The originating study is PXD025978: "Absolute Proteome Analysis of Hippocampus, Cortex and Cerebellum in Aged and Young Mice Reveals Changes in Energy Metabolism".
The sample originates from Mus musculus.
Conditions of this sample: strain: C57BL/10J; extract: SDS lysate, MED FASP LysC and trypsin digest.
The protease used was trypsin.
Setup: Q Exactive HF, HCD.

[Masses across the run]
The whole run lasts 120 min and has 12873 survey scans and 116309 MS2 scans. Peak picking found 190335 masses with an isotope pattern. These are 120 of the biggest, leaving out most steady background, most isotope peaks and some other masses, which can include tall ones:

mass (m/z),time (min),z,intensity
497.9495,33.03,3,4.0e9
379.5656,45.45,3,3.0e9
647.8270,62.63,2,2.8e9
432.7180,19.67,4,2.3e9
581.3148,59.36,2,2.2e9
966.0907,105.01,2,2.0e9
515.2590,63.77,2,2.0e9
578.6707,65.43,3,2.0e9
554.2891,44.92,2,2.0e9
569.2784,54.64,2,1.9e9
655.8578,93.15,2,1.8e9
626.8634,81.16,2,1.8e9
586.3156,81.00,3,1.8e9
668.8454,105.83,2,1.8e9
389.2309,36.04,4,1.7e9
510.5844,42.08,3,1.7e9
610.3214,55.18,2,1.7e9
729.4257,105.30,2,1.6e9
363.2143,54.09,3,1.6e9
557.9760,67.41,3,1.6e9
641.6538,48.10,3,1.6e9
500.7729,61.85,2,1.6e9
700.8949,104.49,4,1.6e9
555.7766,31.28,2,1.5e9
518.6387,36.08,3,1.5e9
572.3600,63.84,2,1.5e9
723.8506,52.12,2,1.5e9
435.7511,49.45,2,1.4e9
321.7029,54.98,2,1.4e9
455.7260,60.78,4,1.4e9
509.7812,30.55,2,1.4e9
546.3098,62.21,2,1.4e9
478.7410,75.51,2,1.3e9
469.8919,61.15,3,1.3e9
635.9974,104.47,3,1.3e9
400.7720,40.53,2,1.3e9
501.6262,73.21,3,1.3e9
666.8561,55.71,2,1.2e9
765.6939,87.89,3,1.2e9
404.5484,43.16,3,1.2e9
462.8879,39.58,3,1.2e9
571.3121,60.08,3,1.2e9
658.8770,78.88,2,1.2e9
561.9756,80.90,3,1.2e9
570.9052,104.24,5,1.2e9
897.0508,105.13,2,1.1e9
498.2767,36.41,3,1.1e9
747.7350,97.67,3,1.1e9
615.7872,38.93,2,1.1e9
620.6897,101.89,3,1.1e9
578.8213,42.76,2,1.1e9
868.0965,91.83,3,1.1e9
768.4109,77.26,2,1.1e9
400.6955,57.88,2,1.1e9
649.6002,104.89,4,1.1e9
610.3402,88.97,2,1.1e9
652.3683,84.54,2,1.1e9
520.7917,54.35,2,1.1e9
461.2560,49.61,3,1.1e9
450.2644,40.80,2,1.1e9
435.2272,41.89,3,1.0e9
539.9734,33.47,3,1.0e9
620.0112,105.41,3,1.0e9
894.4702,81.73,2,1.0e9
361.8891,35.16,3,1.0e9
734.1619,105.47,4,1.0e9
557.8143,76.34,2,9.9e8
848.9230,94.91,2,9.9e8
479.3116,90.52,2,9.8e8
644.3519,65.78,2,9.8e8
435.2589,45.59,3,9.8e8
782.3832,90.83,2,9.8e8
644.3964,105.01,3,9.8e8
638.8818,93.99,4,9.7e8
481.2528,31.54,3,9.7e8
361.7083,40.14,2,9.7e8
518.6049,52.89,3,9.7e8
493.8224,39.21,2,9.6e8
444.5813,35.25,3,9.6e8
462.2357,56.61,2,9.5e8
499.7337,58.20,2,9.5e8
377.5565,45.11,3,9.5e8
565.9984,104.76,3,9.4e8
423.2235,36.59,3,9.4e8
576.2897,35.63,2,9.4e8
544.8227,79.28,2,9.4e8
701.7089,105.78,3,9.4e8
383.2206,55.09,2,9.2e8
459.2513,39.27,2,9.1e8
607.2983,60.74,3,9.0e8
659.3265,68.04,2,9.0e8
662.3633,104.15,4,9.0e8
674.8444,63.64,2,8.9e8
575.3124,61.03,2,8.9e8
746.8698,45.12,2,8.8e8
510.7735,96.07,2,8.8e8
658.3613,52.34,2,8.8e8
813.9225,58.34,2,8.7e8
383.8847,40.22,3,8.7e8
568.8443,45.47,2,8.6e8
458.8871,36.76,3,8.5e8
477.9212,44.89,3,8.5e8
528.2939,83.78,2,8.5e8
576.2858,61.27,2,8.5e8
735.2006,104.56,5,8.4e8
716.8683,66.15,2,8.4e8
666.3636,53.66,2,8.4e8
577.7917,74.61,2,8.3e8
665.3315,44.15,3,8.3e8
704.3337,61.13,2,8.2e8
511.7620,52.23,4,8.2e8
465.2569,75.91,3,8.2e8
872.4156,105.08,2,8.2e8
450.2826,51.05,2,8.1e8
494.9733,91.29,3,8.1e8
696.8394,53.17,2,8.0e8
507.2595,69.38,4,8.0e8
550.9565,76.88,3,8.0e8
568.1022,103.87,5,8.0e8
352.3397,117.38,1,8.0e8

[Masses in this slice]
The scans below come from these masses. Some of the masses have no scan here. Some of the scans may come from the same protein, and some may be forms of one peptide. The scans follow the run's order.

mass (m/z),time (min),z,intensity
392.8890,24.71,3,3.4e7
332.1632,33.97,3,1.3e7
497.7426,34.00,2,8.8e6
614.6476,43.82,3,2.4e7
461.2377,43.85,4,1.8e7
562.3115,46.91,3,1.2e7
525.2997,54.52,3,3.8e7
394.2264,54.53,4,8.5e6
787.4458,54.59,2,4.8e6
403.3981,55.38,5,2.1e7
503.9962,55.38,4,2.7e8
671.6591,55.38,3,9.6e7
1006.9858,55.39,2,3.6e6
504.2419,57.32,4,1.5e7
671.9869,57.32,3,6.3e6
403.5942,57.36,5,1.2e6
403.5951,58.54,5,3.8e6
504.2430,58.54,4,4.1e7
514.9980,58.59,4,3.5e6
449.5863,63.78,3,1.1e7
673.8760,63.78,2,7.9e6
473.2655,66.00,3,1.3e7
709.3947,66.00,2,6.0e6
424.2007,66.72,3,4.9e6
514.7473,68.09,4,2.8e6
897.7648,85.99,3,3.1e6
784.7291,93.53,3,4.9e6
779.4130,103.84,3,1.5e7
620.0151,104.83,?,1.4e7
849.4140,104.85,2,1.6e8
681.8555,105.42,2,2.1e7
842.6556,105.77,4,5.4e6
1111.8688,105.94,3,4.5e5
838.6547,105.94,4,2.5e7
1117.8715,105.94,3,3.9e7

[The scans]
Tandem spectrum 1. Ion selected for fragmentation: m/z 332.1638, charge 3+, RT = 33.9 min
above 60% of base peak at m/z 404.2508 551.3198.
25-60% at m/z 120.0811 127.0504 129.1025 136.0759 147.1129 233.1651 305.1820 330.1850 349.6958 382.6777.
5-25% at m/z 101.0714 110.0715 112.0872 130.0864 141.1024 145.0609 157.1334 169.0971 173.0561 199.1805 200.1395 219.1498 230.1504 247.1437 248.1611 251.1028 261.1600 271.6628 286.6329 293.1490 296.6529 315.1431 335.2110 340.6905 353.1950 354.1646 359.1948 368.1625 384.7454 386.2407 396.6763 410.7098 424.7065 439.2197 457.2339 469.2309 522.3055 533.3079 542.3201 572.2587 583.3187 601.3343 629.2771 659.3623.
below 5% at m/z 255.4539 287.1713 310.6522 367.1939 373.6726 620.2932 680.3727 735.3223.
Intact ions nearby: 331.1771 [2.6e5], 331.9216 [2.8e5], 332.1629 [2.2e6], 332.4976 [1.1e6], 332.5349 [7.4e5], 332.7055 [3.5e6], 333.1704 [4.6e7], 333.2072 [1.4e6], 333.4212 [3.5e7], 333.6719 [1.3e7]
Interpreted peaks: 522.3055: y4; 659.3623: y5 +H; 330.1850: y5++; 469.2309: y7++ +DY; 173.0561: b2 +GD; 629.2771: b5 +YHR; 315.1431: b5++; 396.6763: b6++ +Y; 145.0609: a2; 457.2339: internal YHR; 572.2587: internal DYHR; 620.2932: internal YHRY; 110.0715: immonium H; 112.0872: immonium R-NH3; 136.0759: immonium Y
Best hit: GDYHRYLA
How sure: very strong
From: 14-3-3 protein epsilon (Ywhae, P62259)

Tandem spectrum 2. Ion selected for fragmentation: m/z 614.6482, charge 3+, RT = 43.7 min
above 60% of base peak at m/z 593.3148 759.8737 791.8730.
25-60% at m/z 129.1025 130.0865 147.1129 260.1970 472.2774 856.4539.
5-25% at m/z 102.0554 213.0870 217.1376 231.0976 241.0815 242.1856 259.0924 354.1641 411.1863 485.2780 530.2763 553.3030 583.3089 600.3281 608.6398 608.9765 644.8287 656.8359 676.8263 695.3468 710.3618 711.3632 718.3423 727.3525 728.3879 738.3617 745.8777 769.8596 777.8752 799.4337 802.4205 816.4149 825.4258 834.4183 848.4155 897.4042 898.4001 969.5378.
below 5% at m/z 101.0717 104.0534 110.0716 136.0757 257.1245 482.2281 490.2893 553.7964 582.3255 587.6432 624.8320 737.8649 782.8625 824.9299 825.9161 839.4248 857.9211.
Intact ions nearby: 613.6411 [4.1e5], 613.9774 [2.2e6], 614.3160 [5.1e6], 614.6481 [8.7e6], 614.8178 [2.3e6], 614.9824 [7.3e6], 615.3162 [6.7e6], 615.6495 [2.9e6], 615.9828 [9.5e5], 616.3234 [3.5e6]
Interpreted peaks: 147.1129: y1 +K; 260.1970: y2 +L; 490.2893: y4 +TE; 656.8359: y10++; 530.2763: b4; 676.8263: b10++; 727.3525: b11++ +T; 791.8730: b12++ +E; 848.4155: b13++ +L; 129.1025: y1-H2O; 130.0865: y1-NH3; 242.1856: y2-H2O; 472.2774: y4-H2O; 624.8320: y10-CH4SO++; 718.3423: b11-H2O++; 782.8625: b12-H2O++; 217.1376: a2; 593.3148: precursor-CH4SO+++; 608.6398: precursor-H2O+++; 608.9765: precursor-NH3+++; 101.0717: immonium Q; 102.0554: immonium E; 104.0534: immonium M; 136.0757: immonium Y
Best hit: MIREYRQM(+15.99)VETELK
How sure: strong
From: 14-3-3 protein epsilon (Ywhae, P62259)

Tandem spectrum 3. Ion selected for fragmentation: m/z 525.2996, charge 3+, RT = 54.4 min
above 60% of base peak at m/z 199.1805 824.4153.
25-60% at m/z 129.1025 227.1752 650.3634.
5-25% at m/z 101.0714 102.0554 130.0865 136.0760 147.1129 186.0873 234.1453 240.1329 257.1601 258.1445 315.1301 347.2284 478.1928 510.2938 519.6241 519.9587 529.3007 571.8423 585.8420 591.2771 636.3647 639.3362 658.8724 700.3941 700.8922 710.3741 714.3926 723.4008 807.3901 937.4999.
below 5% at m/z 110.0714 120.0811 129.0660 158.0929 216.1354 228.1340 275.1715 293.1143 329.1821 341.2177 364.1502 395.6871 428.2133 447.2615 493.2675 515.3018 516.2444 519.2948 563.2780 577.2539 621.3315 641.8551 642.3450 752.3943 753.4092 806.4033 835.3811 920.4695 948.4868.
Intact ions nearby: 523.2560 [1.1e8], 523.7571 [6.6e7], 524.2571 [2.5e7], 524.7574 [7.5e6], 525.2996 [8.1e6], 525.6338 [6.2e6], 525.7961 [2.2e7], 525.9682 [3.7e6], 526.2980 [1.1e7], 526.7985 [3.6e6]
Interpreted peaks: 147.1129: y1 +K; 275.1715: y2 +Q; 158.0929: b3++ +RAS; 329.1821: b5++ +WR; 529.3007: b9++; 585.8420: b10++ +I; 650.3634: b11++ +E; 714.3926: b12++ +Q; 129.1025: y1-H2O; 130.0865: y1-NH3; 257.1601: y2-H2O; 258.1445: y2-NH3; 700.3941: y12-H2O++; 641.8551: b11-NH3++; 519.2948: precursor-H2O+++; 519.6241: precursor-NH3+++; 101.0714: immonium Q; 102.0554: immonium E; 519.9587: precursor-NH3+++ isotope; 700.8922: y12-H2O++ isotope
Best hit: RASWRIISSIEQK
How sure: very strong
From: 14-3-3 protein epsilon (Ywhae, P62259)

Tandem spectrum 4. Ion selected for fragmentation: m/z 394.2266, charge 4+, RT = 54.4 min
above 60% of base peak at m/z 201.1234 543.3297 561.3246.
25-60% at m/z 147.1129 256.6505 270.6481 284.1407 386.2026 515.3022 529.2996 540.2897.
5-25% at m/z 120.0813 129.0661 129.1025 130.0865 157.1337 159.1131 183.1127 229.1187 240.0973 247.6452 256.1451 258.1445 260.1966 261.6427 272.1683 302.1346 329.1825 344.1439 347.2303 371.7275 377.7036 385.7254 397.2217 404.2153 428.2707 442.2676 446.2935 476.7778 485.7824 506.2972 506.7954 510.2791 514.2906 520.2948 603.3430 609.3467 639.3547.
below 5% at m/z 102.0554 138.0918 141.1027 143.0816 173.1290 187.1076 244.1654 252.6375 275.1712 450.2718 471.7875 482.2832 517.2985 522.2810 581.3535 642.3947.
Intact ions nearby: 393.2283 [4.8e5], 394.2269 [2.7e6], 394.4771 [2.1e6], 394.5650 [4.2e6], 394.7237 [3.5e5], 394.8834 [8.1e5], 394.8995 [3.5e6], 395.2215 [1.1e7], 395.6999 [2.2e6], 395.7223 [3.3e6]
The same neutral mass as scan 3, at another charge and at about the same time. Shared peaks include scan 3's b5++, b9++, y1 and y2.
Interpreted peaks: 147.1129: y1 +K; 275.1712: y2 +Q; 138.0918: y2++; 404.2153: y3 +E; 517.2985: y4 +I; 329.1825: b5++; 385.7254: b6++ +I; 442.2676: b7++ +I; 485.7824: b8++ +S; 529.2996: b9++ +S; 129.1025: y1-H2O; 130.0865: y1-NH3; 258.1445: y2-NH3; 386.2026: y3-H2O; 639.3547: b5-H2O; 476.7778: b8-H2O++; 520.2948: b9-H2O++; 102.0554: immonium E
Best hit: RASWRIISSIEQK
How sure: very strong
From: 14-3-3 protein epsilon (Ywhae, P62259)

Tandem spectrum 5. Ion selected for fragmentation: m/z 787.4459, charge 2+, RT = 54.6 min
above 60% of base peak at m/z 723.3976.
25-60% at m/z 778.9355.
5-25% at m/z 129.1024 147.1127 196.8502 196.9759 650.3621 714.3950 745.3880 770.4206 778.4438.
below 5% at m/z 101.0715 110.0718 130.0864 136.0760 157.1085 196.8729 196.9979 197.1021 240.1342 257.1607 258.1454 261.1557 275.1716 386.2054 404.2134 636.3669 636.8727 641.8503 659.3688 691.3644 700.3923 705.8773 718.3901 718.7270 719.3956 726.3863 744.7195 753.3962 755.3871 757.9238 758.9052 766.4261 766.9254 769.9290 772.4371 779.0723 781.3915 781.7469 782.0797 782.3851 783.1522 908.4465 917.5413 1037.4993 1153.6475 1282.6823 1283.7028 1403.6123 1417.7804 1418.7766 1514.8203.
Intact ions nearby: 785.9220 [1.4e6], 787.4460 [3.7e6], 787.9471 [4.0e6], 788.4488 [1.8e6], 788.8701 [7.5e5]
The same neutral mass as scan 4, at another charge and at about the same time. Recurring here: scan 4's y1, y2 and y3.
Interpreted peaks: 147.1127: y1 +K; 275.1716: y2 +Q; 404.2134: y3 +E; 691.3644: y6 +SSI; 917.5413: y8 +II; 1417.7804: y12; 650.3621: b11++; 714.3950: b12++ +Q; 129.1024: y1-H2O; 130.0864: y1-NH3; 257.1607: y2-H2O; 258.1454: y2-NH3; 386.2054: y3-H2O; 700.3923: y12-H2O++; 1153.6475: b10-NH3; 1282.6823: b11-NH3; 641.8503: b11-NH3++; 705.8773: b12-NH3++; 778.4438: precursor-H2O++; 778.9355: precursor-NH3++; 101.0715: immonium Q; 1418.7766: y12 isotope
Best hit: RASWRIISSIEQK
How sure: very strong
From: 14-3-3 protein epsilon (Ywhae, P62259)

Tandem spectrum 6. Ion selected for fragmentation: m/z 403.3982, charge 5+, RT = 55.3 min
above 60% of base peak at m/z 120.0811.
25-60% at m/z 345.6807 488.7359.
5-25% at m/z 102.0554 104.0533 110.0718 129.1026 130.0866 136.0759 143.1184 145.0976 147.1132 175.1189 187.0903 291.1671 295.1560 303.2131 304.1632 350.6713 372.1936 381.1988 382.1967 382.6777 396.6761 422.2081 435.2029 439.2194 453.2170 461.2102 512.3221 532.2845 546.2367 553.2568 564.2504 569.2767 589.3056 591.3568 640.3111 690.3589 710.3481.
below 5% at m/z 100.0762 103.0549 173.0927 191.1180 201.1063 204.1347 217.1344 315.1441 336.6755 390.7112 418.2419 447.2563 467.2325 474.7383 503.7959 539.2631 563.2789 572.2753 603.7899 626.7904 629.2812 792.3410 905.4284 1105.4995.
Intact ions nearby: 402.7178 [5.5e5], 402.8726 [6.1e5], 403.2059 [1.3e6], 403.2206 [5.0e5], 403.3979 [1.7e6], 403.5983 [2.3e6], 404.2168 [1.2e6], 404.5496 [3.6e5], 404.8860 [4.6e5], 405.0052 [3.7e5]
Compared with scan 1, the neutral mass is about 1018.49 Da heavier. The peaks in common include scan 1's b5, b5++ and b6++.
Interpreted peaks: 147.1132: y1 +K; 303.2131: y2 +R; 418.2419: y3 +D; 532.2845: y4 +N; 589.3056: y5 +G; 295.1560: y5++; 690.3589: y6 +T; 345.6807: y6++; 381.1988: y7++ +A; 629.2812: b5; 315.1441: b5++; 792.3410: b6 +Y; 396.6761: b6++; 905.4284: b7 +L; 453.2170: b7++; 488.7359: b8++ +A; 1105.4995: b9 +E; 553.2568: b9++; 626.7904: b10++ +F; 129.1026: y1-H2O; 130.0866: y1-NH3; 572.2753: y5-NH3; 336.6755: y6-H2O++; 372.1936: y7-H2O++; 145.0976: internal AT-CO; 173.0927: internal AT; 102.0554: immonium E; 110.0718: immonium H; 120.0811: immonium F; 136.0759: immonium Y
Best hit: GDYHRYLAEFATGNDRK
How sure: very strong
From: 14-3-3 protein epsilon (Ywhae, P62259)
Probably co-isolated: LKPTMAFMSGK, charge 3, m/z 404.22; its peaks: 204.1347: y2; 291.1671: y3; 422.2081: y4; 569.2767: y5; 640.3111: y6

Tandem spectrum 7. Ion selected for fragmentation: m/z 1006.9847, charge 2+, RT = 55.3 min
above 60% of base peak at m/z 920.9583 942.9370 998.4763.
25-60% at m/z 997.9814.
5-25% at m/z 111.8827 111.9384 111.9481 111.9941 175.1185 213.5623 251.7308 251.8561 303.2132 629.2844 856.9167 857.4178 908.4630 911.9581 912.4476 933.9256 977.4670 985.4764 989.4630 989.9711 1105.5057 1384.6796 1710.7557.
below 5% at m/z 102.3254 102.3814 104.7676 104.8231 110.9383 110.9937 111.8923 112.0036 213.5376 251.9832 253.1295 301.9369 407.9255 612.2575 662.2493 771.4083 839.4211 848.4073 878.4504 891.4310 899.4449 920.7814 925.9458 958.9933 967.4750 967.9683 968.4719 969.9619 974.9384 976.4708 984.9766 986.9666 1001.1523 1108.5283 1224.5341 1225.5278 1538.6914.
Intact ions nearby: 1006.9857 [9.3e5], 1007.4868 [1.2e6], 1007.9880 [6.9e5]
Same neutral mass as scan 6, in a different charge state and at about the same time. The peaks in common include that scan's b5, b9 and y2.
Interpreted peaks: 303.2132: y2 +RK; 908.4630: y8; 1108.5283: y10 +AE; 1384.6796: y12 +YL; 839.4211: y14++ +HR; 920.9583: y15++ +Y; 629.2844: b5; 976.4708: b8 +YLA; 1105.5057: b9 +E; 1710.7557: b15; 933.9256: b16++ +R; 891.4310: y8-NH3; 911.9581: y15-H2O++; 912.4476: y15-NH3++; 969.9619: y16-NH3++; 612.2575: b5-NH3; 997.9814: precursor-H2O++; 998.4763: precursor-NH3++
Best hit: GDYHRYLAEFATGNDRK
How sure: very strong
From: 14-3-3 protein epsilon (Ywhae, P62259)

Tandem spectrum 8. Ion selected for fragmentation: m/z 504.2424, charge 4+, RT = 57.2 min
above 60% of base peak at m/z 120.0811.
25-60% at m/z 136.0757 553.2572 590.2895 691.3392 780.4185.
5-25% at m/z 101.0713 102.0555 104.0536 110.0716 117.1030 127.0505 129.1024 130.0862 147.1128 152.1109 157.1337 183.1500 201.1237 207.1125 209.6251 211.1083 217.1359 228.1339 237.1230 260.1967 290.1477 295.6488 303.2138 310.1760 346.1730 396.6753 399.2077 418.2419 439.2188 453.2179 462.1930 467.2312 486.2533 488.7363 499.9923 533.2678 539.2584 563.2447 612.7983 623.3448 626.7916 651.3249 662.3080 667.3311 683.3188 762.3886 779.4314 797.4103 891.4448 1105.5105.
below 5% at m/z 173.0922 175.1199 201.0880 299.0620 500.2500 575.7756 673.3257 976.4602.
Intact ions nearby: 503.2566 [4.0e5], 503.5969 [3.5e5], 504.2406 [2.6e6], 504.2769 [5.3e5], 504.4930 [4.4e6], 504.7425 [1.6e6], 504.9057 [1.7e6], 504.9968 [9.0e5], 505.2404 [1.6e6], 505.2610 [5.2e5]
Relative to scan 7, the neutral mass is about 0.99 Da heavier. Shared peaks include that scan's b8, b9 and y2.
Interpreted peaks: 147.1128: y1 +K; 303.2138: y2 +R; 152.1109: y2++; 418.2419: y3 +D; 209.6251: y3++; 533.2678: y4 +N(+0.98); 590.2895: y5 +G; 295.6488: y5++; 691.3392: y6 +T; 346.1730: y6++; 396.6753: b6++; 453.2179: b7++ +L; 976.4602: b8 +A; 488.7363: b8++; 1105.5105: b9 +E; 553.2572: b9++; 626.7916: b10++ +F; 662.3080: b11++ +A; 129.1024: y1-H2O; 130.0862: y1-NH3; 673.3257: y6-H2O; 173.0922: internal AT; 201.0880: internal AE; 102.0555: immonium E; 110.0716: immonium H; 120.0811: immonium F; 136.0757: immonium Y
Best hit: GDYHRYLAEFATGN(+0.98)DRK
How sure: very strong
From: 14-3-3 protein epsilon (Ywhae, P62259)

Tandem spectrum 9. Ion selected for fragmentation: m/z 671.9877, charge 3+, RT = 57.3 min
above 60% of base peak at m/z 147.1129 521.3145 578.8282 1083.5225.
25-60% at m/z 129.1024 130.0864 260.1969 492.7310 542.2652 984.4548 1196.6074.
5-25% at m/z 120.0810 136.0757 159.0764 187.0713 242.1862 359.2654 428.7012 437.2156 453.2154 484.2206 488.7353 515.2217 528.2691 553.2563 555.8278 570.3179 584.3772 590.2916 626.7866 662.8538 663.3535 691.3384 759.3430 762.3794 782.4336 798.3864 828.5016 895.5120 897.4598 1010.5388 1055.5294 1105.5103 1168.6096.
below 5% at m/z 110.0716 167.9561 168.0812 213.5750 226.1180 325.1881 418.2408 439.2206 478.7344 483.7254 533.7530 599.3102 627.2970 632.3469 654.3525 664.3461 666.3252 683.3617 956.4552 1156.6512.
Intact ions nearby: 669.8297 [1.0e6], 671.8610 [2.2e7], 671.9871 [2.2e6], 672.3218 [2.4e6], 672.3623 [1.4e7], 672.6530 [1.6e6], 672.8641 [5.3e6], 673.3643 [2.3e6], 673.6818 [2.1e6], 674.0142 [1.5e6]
The same neutral mass as scan 8, in a different charge state and at about the same time. Recurring here: that scan's b8++, b9, b9++, b10++, y1, y3, y5 and y6.
Interpreted peaks: 147.1129: y1 +K; 418.2408: y3 +DR; 590.2916: y5 +GN(+0.98); 691.3384: y6 +T; 762.3794: y7 +A; 453.2154: b7++; 488.7353: b8++ +A; 1105.5103: b9 +E; 553.2563: b9++; 626.7866: b10++ +F; 129.1024: y1-H2O; 130.0864: y1-NH3; 110.0716: immonium H; 120.0810: immonium F; 136.0757: immonium Y
Best hit: GDYHRYLAEFATGN(+0.98)DRK
How sure: strong
From: 14-3-3 protein epsilon (Ywhae, P62259)

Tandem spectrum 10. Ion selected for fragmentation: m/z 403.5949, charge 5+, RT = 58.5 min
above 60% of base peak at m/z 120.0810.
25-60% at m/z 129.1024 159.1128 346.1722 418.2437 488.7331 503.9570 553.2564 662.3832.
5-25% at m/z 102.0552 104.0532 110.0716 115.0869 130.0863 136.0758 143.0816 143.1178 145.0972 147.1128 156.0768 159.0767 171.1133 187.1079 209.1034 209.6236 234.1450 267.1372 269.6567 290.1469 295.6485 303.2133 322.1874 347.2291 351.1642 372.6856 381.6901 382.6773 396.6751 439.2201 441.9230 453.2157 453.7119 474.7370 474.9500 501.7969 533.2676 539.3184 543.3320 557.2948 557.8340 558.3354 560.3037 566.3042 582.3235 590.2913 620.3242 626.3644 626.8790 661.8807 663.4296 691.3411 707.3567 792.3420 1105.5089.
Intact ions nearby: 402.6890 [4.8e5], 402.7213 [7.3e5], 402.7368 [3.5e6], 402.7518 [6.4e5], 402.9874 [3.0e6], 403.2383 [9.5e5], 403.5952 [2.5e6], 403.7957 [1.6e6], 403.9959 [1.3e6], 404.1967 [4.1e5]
The same neutral mass as scan 8, at another charge. The peaks in common include that scan's y2, y3, y3++, y4, y5, y5++, y6 and y6++.
Interpreted peaks: 147.1128: y1 +K; 303.2133: y2 +R; 418.2437: y3 +D; 209.6236: y3++; 533.2676: y4 +N(+0.98); 267.1372: y4++; 590.2913: y5 +G; 295.6485: y5++; 691.3411: y6 +T; 346.1722: y6++; 381.6901: y7++ +A; 792.3420: b6; 396.6751: b6++; 453.2157: b7++ +L; 488.7331: b8++ +A; 1105.5089: b9 +E; 553.2564: b9++; 129.1024: y1-H2O; 130.0863: y1-NH3; 372.6856: y7-H2O++; 159.0767: internal TG; 102.0552: immonium E; 110.0716: immonium H; 120.0810: immonium F; 136.0758: immonium Y
Best hit: GDYHRYLAEFATGN(+0.98)DRK
How sure: very strong
From: 14-3-3 protein epsilon (Ywhae, P62259)

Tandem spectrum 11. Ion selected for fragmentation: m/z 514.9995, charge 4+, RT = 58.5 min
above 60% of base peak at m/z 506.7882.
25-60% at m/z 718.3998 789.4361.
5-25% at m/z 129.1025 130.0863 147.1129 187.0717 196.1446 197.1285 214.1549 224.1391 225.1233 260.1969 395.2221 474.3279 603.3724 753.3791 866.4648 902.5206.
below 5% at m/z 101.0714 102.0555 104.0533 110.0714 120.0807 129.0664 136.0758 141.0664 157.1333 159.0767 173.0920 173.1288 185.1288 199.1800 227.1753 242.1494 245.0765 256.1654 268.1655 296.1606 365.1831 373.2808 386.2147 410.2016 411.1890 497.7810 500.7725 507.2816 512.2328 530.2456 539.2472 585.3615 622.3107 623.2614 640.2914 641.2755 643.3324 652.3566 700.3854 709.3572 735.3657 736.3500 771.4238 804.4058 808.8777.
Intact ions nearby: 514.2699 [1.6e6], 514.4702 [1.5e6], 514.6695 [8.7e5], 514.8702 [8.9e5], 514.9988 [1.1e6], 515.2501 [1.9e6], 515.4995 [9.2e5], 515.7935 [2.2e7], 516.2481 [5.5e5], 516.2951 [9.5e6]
Interpreted peaks: 147.1129: y1 +K; 622.3107: y5; 539.2472: y13+++; 185.1288: b2 +LA; 129.1025: y1-H2O; 130.0863: y1-NH3; 296.1606: b3-H2O; 530.2456: b9-NH3++; 157.1333: a2; 101.0714: immonium Q; 102.0555: immonium E; 104.0533: immonium M; 136.0758: immonium Y
Best hit: LAEQAERYDEMVESMKK
How sure: weak
From: 14-3-3 protein epsilon (Ywhae, P62259), if the peptide is right
Probably co-isolated: QLADETLLK, charge 2, m/z 515.79; its peaks: 242.1494: b2; 260.1969: y2; 373.2808: y3; 474.3279: y4; 603.3724: y5; 718.3998: y6; 789.4361: y7; 902.5206: y8

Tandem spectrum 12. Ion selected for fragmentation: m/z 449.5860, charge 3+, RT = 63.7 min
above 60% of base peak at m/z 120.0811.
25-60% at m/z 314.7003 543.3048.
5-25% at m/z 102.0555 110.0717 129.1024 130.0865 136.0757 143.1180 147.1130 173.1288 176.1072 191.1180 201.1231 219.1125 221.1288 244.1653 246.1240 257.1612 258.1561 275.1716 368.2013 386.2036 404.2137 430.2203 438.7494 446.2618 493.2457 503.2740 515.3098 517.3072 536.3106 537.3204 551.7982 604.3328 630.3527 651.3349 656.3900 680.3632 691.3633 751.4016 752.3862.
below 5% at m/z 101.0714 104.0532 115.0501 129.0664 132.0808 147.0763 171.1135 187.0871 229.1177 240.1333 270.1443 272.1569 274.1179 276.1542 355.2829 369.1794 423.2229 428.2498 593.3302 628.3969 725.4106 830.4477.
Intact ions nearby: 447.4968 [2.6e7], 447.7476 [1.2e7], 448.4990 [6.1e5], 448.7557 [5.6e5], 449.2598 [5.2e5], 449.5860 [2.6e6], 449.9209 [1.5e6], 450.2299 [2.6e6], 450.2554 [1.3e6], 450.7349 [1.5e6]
Relative to scan 5, the neutral mass is about 227.14 Da lighter. The peaks in common include scan 5's y1, y2, y3 and y6.
Interpreted peaks: 147.1130: y1 +K; 275.1716: y2 +Q; 404.2137: y3 +E; 604.3328: y5 +SI; 691.3633: y6 +S; 537.3204: y9++ +RII; 630.3527: y10++ +W; 274.1179: b2 +SW; 430.2203: b3 +R; 543.3048: b4 +I; 272.1569: b4++; 656.3900: b5 +I; 830.4477: b7 +SS; 129.1024: y1-H2O; 130.0865: y1-NH3; 257.1612: y2-H2O; 386.2036: y3-H2O; 725.4106: b6-H2O; 246.1240: a2; 515.3098: a4; 628.3969: a5; 101.0714: immonium Q; 102.0555: immonium E
Best hit: SWRIISSIEQK
How sure: very strong
From: 14-3-3 protein epsilon (Ywhae, P62259)

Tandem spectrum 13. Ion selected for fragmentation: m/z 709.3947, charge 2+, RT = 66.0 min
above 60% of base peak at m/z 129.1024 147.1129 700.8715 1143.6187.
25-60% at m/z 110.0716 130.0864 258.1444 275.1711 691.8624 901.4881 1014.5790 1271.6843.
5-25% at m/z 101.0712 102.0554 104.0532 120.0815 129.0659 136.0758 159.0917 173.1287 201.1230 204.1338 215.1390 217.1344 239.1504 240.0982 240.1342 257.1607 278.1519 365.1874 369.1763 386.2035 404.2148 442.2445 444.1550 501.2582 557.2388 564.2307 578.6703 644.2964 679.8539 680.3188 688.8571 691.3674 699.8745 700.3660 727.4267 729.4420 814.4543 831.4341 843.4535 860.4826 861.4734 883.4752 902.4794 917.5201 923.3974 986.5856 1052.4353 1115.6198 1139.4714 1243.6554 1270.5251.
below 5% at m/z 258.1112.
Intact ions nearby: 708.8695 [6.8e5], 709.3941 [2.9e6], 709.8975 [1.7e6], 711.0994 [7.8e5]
Against scan 12, this peptide measures about 71.04 Da heavier. Recurring here: that scan's y1, y2, y3 and y6. Shifted by that mass: that scan's b3 to 501.2582 (b4 here), b5 to 727.4267 (b6 here), b7 to 901.4881 (b8 here).
Interpreted peaks: 147.1129: y1 +K; 275.1711: y2 +Q; 404.2148: y3 +E; 691.3674: y6 +SSI; 917.5201: y8 +II; 501.2582: b4; 727.4267: b6 +II; 814.4543: b7 +S; 901.4881: b8 +S; 1014.5790: b9 +I; 1143.6187: b10 +E; 1271.6843: b11 +Q; 129.1024: y1-H2O; 130.0864: y1-NH3; 257.1607: y2-H2O; 258.1444: y2-NH3; 386.2035: y3-H2O; 883.4752: b8-H2O; 442.2445: b8-H2O++; 986.5856: a9; 1115.6198: a10; 700.8715: precursor-NH3++; 173.1287: internal IS-CO; 201.1230: internal IS; 240.0982: internal EQ-H2O; 258.1112: internal EQ; 101.0712: immonium Q; 102.0554: immonium E; 159.0917: immonium W
Best hit: ASWRIISSIEQK
How sure: very strong
From: 14-3-3 protein epsilon (Ywhae, P62259)

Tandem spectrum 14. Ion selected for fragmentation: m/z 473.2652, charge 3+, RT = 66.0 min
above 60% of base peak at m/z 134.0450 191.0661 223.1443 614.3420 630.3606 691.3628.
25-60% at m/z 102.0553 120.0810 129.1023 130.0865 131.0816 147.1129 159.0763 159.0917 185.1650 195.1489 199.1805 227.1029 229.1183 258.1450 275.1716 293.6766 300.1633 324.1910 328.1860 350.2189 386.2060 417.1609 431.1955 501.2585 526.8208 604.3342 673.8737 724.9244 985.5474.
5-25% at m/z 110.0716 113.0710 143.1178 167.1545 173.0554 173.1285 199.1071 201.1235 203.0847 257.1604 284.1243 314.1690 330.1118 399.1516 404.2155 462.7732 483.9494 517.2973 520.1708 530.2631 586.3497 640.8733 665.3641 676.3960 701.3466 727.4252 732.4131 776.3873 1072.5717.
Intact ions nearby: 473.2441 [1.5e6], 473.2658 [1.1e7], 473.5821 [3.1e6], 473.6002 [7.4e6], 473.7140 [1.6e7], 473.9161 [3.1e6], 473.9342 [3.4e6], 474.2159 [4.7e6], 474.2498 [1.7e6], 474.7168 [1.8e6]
Same neutral mass as scan 13, at another charge and at about the same time. Shared peaks include scan 13's b4, b6, y1, y2, y3 and y6.
Interpreted peaks: 147.1129: y1 +K; 275.1716: y2 +Q; 404.2155: y3 +E; 517.2973: y4 +I; 604.3342: y5 +S; 691.3628: y6 +S; 630.3606: y10++; 673.8737: y11++ +S; 159.0763: b2 +AS; 501.2585: b4 +WR; 614.3420: b5 +I; 727.4252: b6 +I; 129.1023: y1-H2O; 130.0865: y1-NH3; 257.1604: y2-H2O; 258.1450: y2-NH3; 386.2060: y3-H2O; 665.3641: y11-NH3++; 131.0816: a2; 586.3497: a5; 102.0553: immonium E; 159.0917: immonium W
Best hit: ASWRIISSIEQK
How sure: very strong
From: 14-3-3 protein epsilon (Ywhae, P62259)

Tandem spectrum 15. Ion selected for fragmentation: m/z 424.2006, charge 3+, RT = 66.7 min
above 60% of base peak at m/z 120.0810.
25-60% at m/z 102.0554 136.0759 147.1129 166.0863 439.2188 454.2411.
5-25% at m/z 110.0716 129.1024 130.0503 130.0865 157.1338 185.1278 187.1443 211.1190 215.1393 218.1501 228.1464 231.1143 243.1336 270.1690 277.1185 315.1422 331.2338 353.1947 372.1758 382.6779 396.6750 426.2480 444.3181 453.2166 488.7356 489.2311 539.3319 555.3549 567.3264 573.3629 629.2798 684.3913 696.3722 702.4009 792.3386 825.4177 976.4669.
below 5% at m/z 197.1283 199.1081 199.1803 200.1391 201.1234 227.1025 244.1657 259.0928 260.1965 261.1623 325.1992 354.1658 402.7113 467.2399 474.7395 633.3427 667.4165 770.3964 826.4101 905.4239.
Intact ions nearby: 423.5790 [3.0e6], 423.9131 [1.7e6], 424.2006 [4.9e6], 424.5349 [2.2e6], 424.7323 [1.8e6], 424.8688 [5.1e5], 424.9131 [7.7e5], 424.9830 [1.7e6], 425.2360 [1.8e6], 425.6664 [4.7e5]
Relative to scan 1, the neutral mass is about 276.11 Da heavier. Shared peaks include scan 1's b5, b5++ and b6++.
Interpreted peaks: 166.0863: y1 +F; 629.2798: b5; 315.1422: b5++; 792.3386: b6 +Y; 396.6750: b6++; 905.4239: b7 +L; 453.2166: b7++; 976.4669: b8 +A; 488.7356: b8++; 277.1185: y2-H2O; 102.0554: immonium E; 110.0716: immonium H; 120.0810: immonium F; 136.0759: immonium Y
Best hit: GDYHRYLAEF
How sure: very strong
From: 14-3-3 protein epsilon (Ywhae, P62259)

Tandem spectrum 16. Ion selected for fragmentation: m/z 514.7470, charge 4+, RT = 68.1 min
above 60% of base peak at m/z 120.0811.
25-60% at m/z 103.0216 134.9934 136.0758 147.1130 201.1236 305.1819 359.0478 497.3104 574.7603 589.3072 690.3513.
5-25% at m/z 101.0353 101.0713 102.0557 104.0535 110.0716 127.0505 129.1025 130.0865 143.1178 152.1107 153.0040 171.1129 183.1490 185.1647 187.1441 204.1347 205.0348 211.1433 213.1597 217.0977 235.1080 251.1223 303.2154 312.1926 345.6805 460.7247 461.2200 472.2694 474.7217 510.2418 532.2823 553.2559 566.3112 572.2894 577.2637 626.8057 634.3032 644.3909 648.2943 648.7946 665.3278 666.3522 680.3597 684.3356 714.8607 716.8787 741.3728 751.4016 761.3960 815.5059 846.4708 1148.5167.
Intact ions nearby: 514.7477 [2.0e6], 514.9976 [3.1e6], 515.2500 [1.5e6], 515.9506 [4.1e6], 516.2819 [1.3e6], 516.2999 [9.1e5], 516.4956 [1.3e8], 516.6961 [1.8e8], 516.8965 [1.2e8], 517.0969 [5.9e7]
Against scan 6, this peptide measures about 43.00 Da heavier. Recurring here: that scan's y1, y2, y4, y5, y6 and y6++. Moved by the same mass, divided by the ion's charge: scan 6's b7++ to 474.7217, b8++ to 510.2418, b9 to 1148.5167, b9++ to 574.7603, b10++ to 648.2943.
Interpreted peaks: 147.1130: y1 +K; 303.2154: y2 +R; 152.1107: y2++; 532.2823: y4 +ND; 589.3072: y5 +G; 690.3513: y6 +T; 345.6805: y6++; 761.3960: y7 +A; 101.0353: b1 +(+43.01)-G; 474.7217: b7++; 510.2418: b8++ +A; 1148.5167: b9 +E; 574.7603: b9++; 648.2943: b10++ +F; 129.1025: y1-H2O; 130.0865: y1-NH3; 684.3356: y12-NH3++; 102.0557: immonium E; 110.0716: immonium H; 120.0811: immonium F; 136.0758: immonium Y; 648.7946: b10++ isotope
Best hit: (+43.01)-GDYHRYLAEFATGNDRK
How sure: moderate
From: 14-3-3 protein epsilon (Ywhae, P62259), if the peptide is right

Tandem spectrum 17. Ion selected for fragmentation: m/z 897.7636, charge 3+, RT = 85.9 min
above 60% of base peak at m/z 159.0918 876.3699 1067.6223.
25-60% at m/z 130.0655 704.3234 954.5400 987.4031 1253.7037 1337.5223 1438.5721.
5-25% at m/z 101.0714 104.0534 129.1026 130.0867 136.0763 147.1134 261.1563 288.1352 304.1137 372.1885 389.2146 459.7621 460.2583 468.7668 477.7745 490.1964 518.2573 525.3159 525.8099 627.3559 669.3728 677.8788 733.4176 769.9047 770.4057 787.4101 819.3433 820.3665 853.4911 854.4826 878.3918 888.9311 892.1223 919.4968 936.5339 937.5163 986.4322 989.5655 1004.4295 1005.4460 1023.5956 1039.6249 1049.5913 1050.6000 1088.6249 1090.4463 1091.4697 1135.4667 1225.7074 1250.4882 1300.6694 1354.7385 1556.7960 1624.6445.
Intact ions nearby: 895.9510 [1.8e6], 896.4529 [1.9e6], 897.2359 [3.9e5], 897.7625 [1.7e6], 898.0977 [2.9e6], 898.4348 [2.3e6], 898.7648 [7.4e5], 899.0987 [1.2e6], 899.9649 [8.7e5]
Interpreted peaks: 147.1134: y1 +K; 261.1563: y2 +N; 389.2146: y3 +Q; 518.2573: y4 +E; 704.3234: y6 +GE; 819.3433: y7 +D; 876.3699: y8 +G; 1004.4295: y9 +Q; 1135.4667: y10 +M; 1250.4882: y11 +D; 1337.5223: y12 +S; 1438.5721: y13 +T; 1624.6445: y14 +W; 853.4911: b7; 954.5400: b8 +T; 477.7745: b8++; 1067.6223: b9 +L; 1253.7037: b10 +W; 627.3559: b10++; 1354.7385: b11 +T; 677.8788: b11++; 1556.7960: b13 +SD; 129.1026: y1-H2O; 130.0867: y1-NH3; 372.1885: y3-NH3; 986.4322: y9-H2O; 987.4031: y9-NH3; 936.5339: b8-H2O; 937.5163: b8-NH3; 468.7668: b8-H2O++; 1050.6000: b9-NH3; 525.3159: b9-H2O++; 525.8099: b9-NH3++; 669.3728: b11-NH3++; 769.9047: b13-H2O++; 770.4057: b13-NH3++; 101.0714: a1; 1039.6249: a9; 1225.7074: a10; 288.1352: internal WT; 304.1137: internal TSD; 490.1964: internal WTSD; 104.0534: immonium M; 159.0918: immonium W
Best hit: QLLRDNLTLWTSDMQGDGEEQNK
How sure: very strong
From: 14-3-3 protein epsilon (Ywhae, P62259)

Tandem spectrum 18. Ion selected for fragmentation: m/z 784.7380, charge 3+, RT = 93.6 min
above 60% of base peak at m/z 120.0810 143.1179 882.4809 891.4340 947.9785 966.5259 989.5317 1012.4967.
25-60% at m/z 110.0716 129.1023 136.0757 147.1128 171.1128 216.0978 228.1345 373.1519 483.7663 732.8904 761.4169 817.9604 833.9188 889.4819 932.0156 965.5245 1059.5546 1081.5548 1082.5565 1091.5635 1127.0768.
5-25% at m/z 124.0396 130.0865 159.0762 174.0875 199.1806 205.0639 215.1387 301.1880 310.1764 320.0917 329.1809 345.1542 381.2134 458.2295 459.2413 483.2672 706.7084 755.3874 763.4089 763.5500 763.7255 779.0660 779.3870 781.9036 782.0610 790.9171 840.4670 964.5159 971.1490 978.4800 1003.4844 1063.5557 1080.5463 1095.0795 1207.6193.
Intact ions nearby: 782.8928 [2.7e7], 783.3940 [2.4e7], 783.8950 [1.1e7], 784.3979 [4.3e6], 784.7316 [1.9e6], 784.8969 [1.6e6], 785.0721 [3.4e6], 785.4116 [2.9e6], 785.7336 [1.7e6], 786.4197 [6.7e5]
Interpreted peaks: 147.1128: y1 +K; 310.1764: y2 +Y; 381.2134: y3 +A; 761.4169: y13++; 817.9604: y14++ +L; 882.4809: y15++ +E; 932.0156: y16++ +V; 989.5317: y17++ +D; 1091.5635: y19++ +GM(+15.99); 1127.0768: y20++ +A; 171.1128: b2 +VA; 228.1345: b3 +G; 129.1023: y1-H2O; 130.0865: y1-NH3; 1059.5546: y19-CH4SO++; 1082.5565: y19-H2O++; 1095.0795: y20-CH4SO++; 143.1179: a2; 763.4089: precursor-CH4SO+++; 779.0660: precursor-NH3+++; 320.0917: internal GM(+15.99)D; 136.0757: immonium Y
Best hit: VAGM(+15.99)DVELTVEERNLLSVAYK
How sure: strong
From: 14-3-3 protein epsilon (Ywhae, P62259)

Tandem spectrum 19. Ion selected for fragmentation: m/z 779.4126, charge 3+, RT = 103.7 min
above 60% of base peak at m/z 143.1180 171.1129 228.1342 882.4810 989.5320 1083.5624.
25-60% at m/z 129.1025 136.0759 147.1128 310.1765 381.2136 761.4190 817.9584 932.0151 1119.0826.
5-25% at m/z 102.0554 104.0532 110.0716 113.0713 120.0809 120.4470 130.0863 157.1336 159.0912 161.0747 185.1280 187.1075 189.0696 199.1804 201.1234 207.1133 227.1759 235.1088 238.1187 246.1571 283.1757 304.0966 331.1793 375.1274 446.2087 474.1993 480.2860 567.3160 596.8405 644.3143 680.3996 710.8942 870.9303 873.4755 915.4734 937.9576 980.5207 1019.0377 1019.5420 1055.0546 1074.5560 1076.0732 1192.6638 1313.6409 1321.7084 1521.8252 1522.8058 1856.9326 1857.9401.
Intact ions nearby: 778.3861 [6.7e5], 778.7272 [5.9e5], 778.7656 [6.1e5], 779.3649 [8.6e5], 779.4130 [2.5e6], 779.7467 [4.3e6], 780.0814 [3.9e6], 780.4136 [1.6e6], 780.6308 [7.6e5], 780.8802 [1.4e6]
Against scan 18, the neutral mass is about 15.98 Da lighter. Shared peaks include that scan's y1, y2, y3, y13++, y14++, y15++, y16++ and y17++. Moved by the same mass, divided by the ion's charge: that scan's y19++ to 1083.5624, y20++ to 1119.0826.
Interpreted peaks: 147.1128: y1 +K; 310.1765: y2 +Y; 381.2136: y3 +A; 480.2860: y4 +V; 567.3160: y5 +S; 680.3996: y6 +L; 1192.6638: y10; 596.8405: y10++; 1321.7084: y11 +E; 710.8942: y12++ +V; 1521.8252: y13 +T; 761.4190: y13++; 817.9584: y14++ +L; 882.4810: y15++ +E; 932.0151: y16++ +V; 989.5320: y17++ +D; 1055.0546: y18++ +M; 1083.5624: y19++ +G; 1119.0826: y20++ +A; 171.1129: b2 +VA; 228.1342: b3 +G; 474.1993: b5 +MD; 1856.9326: b17; 129.1025: y1-H2O; 130.0863: y1-NH3; 873.4755: y15-H2O++; 980.5207: y17-H2O++; 1074.5560: y19-H2O++; 143.1180: a2; 446.2087: a5; 161.0747: internal GM-CO; 187.1075: internal SV; 189.0696: internal GM; 199.1804: internal LL-CO; 201.1234: internal TV; 207.1133: internal AY-CO; 227.1759: internal LL; 235.1088: internal AY; 304.0966: internal GMD; 102.0554: immonium E; 104.0532: immonium M; 136.0759: immonium Y; 1857.9401: b17 isotope
Best hit: VAGMDVELTVEERNLLSVAYK
How sure: very strong
From: 14-3-3 protein epsilon (Ywhae, P62259)

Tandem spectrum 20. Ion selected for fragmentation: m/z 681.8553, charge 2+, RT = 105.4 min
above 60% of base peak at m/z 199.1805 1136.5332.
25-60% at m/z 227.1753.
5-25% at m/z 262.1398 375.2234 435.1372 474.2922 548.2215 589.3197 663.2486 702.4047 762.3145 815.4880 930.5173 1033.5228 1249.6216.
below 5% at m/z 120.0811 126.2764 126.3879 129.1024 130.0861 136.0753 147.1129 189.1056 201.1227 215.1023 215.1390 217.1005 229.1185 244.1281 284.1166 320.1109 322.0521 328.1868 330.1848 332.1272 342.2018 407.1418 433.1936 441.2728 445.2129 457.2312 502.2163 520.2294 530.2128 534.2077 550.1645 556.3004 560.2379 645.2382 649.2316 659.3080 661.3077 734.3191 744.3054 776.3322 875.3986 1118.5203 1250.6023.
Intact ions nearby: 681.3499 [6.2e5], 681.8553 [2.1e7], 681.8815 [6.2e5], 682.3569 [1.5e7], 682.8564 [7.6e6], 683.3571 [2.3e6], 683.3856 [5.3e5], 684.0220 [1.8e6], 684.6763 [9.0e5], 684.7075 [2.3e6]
Interpreted peaks: 147.1129: y1 +K; 262.1398: y2 +D; 375.2234: y3 +L; 474.2922: y4 +V; 589.3197: y5 +D; 702.4047: y6 +L; 815.4880: y7 +I; 930.5173: y8 +D; 1033.5228: y9 +C; 1136.5332: y10 +C; 1249.6216: y11 +I; 227.1753: b2 +LI; 330.1848: b3 +C; 433.1936: b4 +C; 548.2215: b5 +D; 661.3077: b6 +I; 129.1024: y1-H2O; 130.0861: y1-NH3; 244.1281: y2-H2O; 1118.5203: y10-H2O; 530.2128: b5-H2O; 199.1805: a2; 520.2294: a5; 189.1056: internal IC-CO; 201.1227: internal DI-CO; 215.1023: internal DV; 217.1005: internal IC; 229.1185: internal DI; 320.1109: internal ICC; 322.0521: internal CCD; 328.1868: internal LDV; 332.1272: internal CDI; 342.2018: internal DIL; 435.1372: internal ICCD; 441.2728: internal ILDV; 445.2129: internal CDIL; 457.2312: internal DILD
Best hit: LICCDILDVLDK
How sure: very strong
From: 14-3-3 protein epsilon (Ywhae, P62259)

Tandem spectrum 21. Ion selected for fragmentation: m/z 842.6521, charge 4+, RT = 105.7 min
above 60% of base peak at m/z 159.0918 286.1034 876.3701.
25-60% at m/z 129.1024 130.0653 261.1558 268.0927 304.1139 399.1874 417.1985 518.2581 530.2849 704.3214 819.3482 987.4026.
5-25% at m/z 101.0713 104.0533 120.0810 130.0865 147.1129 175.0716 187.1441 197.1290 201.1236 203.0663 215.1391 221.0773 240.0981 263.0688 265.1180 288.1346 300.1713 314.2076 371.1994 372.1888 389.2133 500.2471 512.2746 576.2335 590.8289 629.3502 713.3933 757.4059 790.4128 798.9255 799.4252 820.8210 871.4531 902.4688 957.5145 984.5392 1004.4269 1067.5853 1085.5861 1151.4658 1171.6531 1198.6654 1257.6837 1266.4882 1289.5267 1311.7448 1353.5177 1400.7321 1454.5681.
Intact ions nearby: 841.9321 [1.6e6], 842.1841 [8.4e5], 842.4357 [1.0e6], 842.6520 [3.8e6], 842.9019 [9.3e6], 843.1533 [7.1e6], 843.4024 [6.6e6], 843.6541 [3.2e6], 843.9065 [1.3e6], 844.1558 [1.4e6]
Compared with scan 17, this peptide measures about 676.31 Da heavier. Recurring here: scan 17's y1, y2, y3, y4, y6, y7, y8 and y9.
Interpreted peaks: 147.1129: y1 +K; 261.1558: y2 +N; 389.2133: y3 +Q; 518.2581: y4 +E; 704.3214: y6 +GE; 819.3482: y7 +D; 876.3701: y8 +G; 1004.4269: y9 +Q; 1151.4658: y10 +M(+15.99); 576.2335: y10++; 1266.4882: y11 +D; 1353.5177: y12 +S; 1454.5681: y13 +T; 820.8210: y14++ +W; 203.0663: b2 +DS; 304.1139: b3 +T; 417.1985: b4 +L; 530.2849: b5 +I; 902.4688: b8 +MQL; 1171.6531: b10 +LR; 1400.7321: b12 +DN; 757.4059: b13++ +L; 957.5145: b16++ +TLW; 129.1024: y1-H2O; 130.0865: y1-NH3; 372.1888: y3-NH3; 500.2471: y4-H2O; 987.4026: y9-NH3; 1289.5267: y12-CH4SO; 286.1034: b3-H2O; 399.1874: b4-H2O; 512.2746: b5-H2O; 798.9255: b14-H2O++; 799.4252: b14-NH3++; 175.0716: a2; 187.1441: internal TL-CO; 197.1290: internal TL-H2O; 215.1391: internal TL; 263.0688: internal DM(+15.99); 288.1346: internal WT; 300.1713: internal LW; 101.0713: immonium Q; 104.0533: immonium M; 159.0918: immonium W
Best hit: DSTLIMQLLRDNLTLWTSDM(+15.99)QGDGEEQNK
How sure: very strong
From: 14-3-3 protein epsilon (Ywhae, P62259)

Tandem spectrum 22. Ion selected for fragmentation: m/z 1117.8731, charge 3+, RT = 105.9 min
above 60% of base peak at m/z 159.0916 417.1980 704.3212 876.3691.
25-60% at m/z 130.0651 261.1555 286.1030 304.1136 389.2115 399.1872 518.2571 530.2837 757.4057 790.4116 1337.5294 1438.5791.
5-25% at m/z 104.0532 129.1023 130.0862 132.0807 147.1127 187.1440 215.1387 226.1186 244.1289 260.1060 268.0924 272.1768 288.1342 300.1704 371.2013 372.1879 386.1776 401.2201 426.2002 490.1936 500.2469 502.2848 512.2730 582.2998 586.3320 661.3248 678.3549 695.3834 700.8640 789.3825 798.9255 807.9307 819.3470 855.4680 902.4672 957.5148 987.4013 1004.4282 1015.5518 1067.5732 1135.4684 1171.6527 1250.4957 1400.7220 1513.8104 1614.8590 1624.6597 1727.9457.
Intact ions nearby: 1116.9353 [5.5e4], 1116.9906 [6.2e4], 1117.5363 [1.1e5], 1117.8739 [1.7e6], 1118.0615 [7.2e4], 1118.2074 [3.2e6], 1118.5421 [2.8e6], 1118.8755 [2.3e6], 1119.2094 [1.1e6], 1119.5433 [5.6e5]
Relative to scan 21, this peptide measures about 15.98 Da lighter. Shared peaks include scan 21's y1, y2, y3, y4, y6, y7, y8 and y9. Shifted by that mass: scan 21's y10 to 1135.4684, y11 to 1250.4957, y12 to 1337.5294, y13 to 1438.5791.
Interpreted peaks: 147.1127: y1 +K; 261.1555: y2 +N; 389.2115: y3 +Q; 518.2571: y4 +E; 704.3212: y6 +GE; 819.3470: y7 +D; 876.3691: y8 +G; 1004.4282: y9 +Q; 1135.4684: y10 +M; 1250.4957: y11 +D; 1337.5294: y12 +S; 1438.5791: y13 +T; 1624.6597: y14 +W; 304.1136: b3 +DST; 417.1980: b4 +L; 530.2837: b5 +I; 661.3248: b6 +M; 789.3825: b7 +Q; 902.4672: b8 +L; 1015.5518: b9 +L; 1171.6527: b10 +R; 586.3320: b10++; 1400.7220: b12 +DN; 700.8640: b12++; 1513.8104: b13 +L; 757.4057: b13++; 1614.8590: b14 +T; 807.9307: b14++; 1727.9457: b15 +L; 957.5148: b16++ +W; 129.1023: y1-H2O; 130.0862: y1-NH3; 244.1289: y2-NH3; 371.2013: y3-H2O; 372.1879: y3-NH3; 500.2469: y4-H2O; 987.4013: y9-NH3; 286.1030: b3-H2O; 399.1872: b4-H2O; 512.2730: b5-H2O; 798.9255: b14-H2O++; 855.4680: b15-H2O++; 502.2848: a5; 187.1440: internal TL-CO; 215.1387: internal TL; 260.1060: internal MQ; 272.1768: internal LW-CO; 288.1342: internal WT; 300.1704: internal LW; 386.1776: internal RDN; 401.2201: internal TLW; 490.1936: internal WTSD; 104.0532: immonium M; 159.0916: immonium W
Best hit: DSTLIMQLLRDNLTLWTSDMQGDGEEQNK
How sure: very strong
From: 14-3-3 protein epsilon (Ywhae, P62259)

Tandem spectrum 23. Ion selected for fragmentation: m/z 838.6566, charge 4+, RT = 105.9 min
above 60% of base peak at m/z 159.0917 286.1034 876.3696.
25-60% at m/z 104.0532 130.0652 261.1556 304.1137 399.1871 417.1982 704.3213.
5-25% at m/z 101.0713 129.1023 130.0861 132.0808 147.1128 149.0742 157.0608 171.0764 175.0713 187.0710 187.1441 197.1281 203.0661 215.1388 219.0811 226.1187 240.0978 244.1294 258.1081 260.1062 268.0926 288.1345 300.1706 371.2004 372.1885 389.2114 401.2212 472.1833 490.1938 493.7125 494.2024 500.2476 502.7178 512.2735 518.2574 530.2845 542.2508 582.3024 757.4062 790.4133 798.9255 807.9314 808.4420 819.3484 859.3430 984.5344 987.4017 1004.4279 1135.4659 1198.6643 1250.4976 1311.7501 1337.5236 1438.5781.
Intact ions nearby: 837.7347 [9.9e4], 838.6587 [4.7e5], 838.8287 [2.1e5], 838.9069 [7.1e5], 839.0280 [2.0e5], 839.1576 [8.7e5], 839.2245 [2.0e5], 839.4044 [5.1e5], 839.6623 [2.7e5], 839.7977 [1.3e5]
The same neutral mass as scan 22, at another charge and at about the same time. The peaks in common include scan 22's y6, y7, y8, y9, y10, y11, y12 and y13.
Interpreted peaks: 147.1128: y1 +K; 261.1556: y2 +N; 389.2114: y3 +Q; 518.2574: y4 +E; 704.3213: y6 +GE; 819.3484: y7 +D; 876.3696: y8 +G; 1004.4279: y9 +Q; 502.7178: y9++; 1135.4659: y10 +M; 1250.4976: y11 +D; 1337.5236: y12 +S; 1438.5781: y13 +T; 203.0661: b2 +DS; 304.1137: b3 +T; 417.1982: b4 +L; 530.2845: b5 +I; 757.4062: b13++; 807.9314: b14++ +T; 129.1023: y1-H2O; 130.0861: y1-NH3; 244.1294: y2-NH3; 372.1885: y3-NH3; 500.2476: y4-H2O; 859.3430: y8-NH3; 987.4017: y9-NH3; 493.7125: y9-H2O++; 494.2024: y9-NH3++; 286.1034: b3-H2O; 399.1871: b4-H2O; 512.2735: b5-H2O; 798.9255: b14-H2O++; 175.0713: a2; 187.0710: internal GE; 187.1441: internal TL-CO; 197.1281: internal TL-H2O; 215.1388: internal TL; 240.0978: internal EQ-H2O; 258.1081: internal EQ; 260.1062: internal MQ; 288.1345: internal WT; 300.1706: internal LW; 401.2212: internal TLW; 490.1938: internal WTSD; 101.0713: immonium Q; 104.0532: immonium M; 159.0917: immonium W
Best hit: DSTLIMQLLRDNLTLWTSDMQGDGEEQNK
How sure: very strong
From: 14-3-3 protein epsilon (Ywhae, P62259)

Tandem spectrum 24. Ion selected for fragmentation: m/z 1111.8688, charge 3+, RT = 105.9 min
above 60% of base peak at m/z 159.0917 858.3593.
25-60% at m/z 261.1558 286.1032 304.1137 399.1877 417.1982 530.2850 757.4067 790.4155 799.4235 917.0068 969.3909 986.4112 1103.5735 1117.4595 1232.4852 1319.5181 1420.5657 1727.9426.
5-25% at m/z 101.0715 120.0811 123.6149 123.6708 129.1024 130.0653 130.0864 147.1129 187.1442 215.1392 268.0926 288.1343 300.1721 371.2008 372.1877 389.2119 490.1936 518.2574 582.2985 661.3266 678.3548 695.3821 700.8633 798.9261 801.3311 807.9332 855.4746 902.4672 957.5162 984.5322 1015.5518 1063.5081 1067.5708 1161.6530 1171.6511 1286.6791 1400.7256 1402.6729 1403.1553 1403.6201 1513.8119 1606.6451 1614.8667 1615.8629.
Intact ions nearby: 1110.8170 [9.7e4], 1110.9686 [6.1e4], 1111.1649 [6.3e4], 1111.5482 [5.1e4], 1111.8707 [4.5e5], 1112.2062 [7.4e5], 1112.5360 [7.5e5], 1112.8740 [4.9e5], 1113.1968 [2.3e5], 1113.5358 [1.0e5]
Relative to scan 23, this peptide measures about 18.01 Da lighter. The peaks in common include that scan's b4, b5, b13++, b14++, y1, y2, y3 and y4. Moved by the same mass: scan 23's y7 to 801.3311, y8 to 858.3593, y9 to 986.4112, y10 to 1117.4595, y11 to 1232.4852.
Interpreted peaks: 147.1129: y1 +K; 261.1558: y2 +N; 389.2119: y3 +Q; 518.2574: y4 +E; 801.3311: y7 +D(-18.01)GE; 858.3593: y8 +G; 986.4112: y9 +Q; 1117.4595: y10 +M; 1232.4852: y11 +D; 1319.5181: y12 +S; 1420.5657: y13 +T; 1606.6451: y14 +W; 304.1137: b3 +DST; 417.1982: b4 +L; 530.2850: b5 +I; 661.3266: b6 +M; 902.4672: b8 +QL; 1015.5518: b9 +L; 1171.6511: b10 +R; 1286.6791: b11 +D; 1400.7256: b12 +N; 700.8633: b12++; 1513.8119: b13 +L; 757.4067: b13++; 1614.8667: b14 +T; 807.9332: b14++; 1727.9426: b15 +L; 957.5162: b16++ +W; 129.1024: y1-H2O; 130.0864: y1-NH3; 372.1877: y3-NH3; 969.3909: y9-NH3; 286.1032: b3-H2O; 399.1877: b4-H2O; 798.9261: b14-H2O++; 799.4235: b14-NH3++; 855.4746: b15-H2O++; 187.1442: internal TL-CO; 215.1392: internal TL; 288.1343: internal WT; 300.1721: internal LW; 490.1936: internal WTSD; 101.0715: immonium Q; 159.0917: immonium W; 1615.8629: b14 isotope
Best hit: DSTLIMQLLRDNLTLWTSDMQGD(-18.01)GEEQNK
How sure: moderate
Alternatives: DSTLIMQLLRDNLTLWTSDMQGDGE(-18.01)EQNK (very weak)
Positional isomers that this scan does not fully resolve.
From: 14-3-3 protein epsilon (Ywhae, P62259)

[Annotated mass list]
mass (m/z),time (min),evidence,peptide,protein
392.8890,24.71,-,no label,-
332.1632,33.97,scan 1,GDYHRYLA,Ywhae
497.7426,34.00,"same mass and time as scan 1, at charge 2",GDYHRYLA,Ywhae
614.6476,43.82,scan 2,MIREYRQM(+15.99)VETELK,Ywhae
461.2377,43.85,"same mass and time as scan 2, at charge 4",MIREYRQM(+15.99)VETELK,Ywhae
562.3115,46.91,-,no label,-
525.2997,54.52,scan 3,RASWRIISSIEQK,Ywhae
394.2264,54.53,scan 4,RASWRIISSIEQK,Ywhae
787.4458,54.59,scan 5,RASWRIISSIEQK,Ywhae
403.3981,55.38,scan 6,GDYHRYLAEFATGNDRK,Ywhae
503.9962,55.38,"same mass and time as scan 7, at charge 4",GDYHRYLAEFATGNDRK,Ywhae
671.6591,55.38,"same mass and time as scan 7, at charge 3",GDYHRYLAEFATGNDRK,Ywhae
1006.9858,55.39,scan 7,GDYHRYLAEFATGNDRK,Ywhae
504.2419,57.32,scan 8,GDYHRYLAEFATGN(+0.98)DRK,Ywhae
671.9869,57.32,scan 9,GDYHRYLAEFATGN(+0.98)DRK,Ywhae
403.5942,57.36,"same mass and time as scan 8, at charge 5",GDYHRYLAEFATGN(+0.98)DRK,Ywhae
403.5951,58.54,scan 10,GDYHRYLAEFATGN(+0.98)DRK,Ywhae
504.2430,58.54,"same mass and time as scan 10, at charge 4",GDYHRYLAEFATGN(+0.98)DRK,Ywhae
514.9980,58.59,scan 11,LAEQAERYDEMVESMKK (only a guess),"Ywhae, if the peptide is right"
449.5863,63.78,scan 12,SWRIISSIEQK,Ywhae
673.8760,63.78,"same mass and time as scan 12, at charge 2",SWRIISSIEQK,Ywhae
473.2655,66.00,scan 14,ASWRIISSIEQK,Ywhae
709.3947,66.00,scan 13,ASWRIISSIEQK,Ywhae
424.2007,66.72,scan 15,GDYHRYLAEF,Ywhae
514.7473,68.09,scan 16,(+43.01)-GDYHRYLAEFATGNDRK (uncertain),"Ywhae, if the peptide is right"
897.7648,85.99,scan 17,QLLRDNLTLWTSDMQGDGEEQNK,Ywhae
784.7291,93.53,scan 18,VAGM(+15.99)DVELTVEERNLLSVAYK,Ywhae
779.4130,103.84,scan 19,VAGMDVELTVEERNLLSVAYK,Ywhae
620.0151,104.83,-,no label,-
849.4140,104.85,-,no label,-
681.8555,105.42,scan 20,LICCDILDVLDK,Ywhae
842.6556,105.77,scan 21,DSTLIMQLLRDNLTLWTSDM(+15.99)QGDGEEQNK,Ywhae
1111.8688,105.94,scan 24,DSTLIMQLLRDNLTLWTSDMQGD(-18.01)GEEQNK (site uncertain),Ywhae
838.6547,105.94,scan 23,DSTLIMQLLRDNLTLWTSDMQGDGEEQNK,Ywhae
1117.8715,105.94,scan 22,DSTLIMQLLRDNLTLWTSDMQGDGEEQNK,Ywhae

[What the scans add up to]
- Scans 1, 2, 3, 4, 5, 6, 7, 8, 9, 10, 12, 13, 14, 15, 17, 18, 19, 20, 21, 22, 23 and 24: 11 peptides of 14-3-3 protein epsilon (Ywhae, P62259). These scans cover residues 30-50, 57-69, 81-106, 126-142 and 216-244 of its 255 residues. Scans 11 and 16 may belong here too.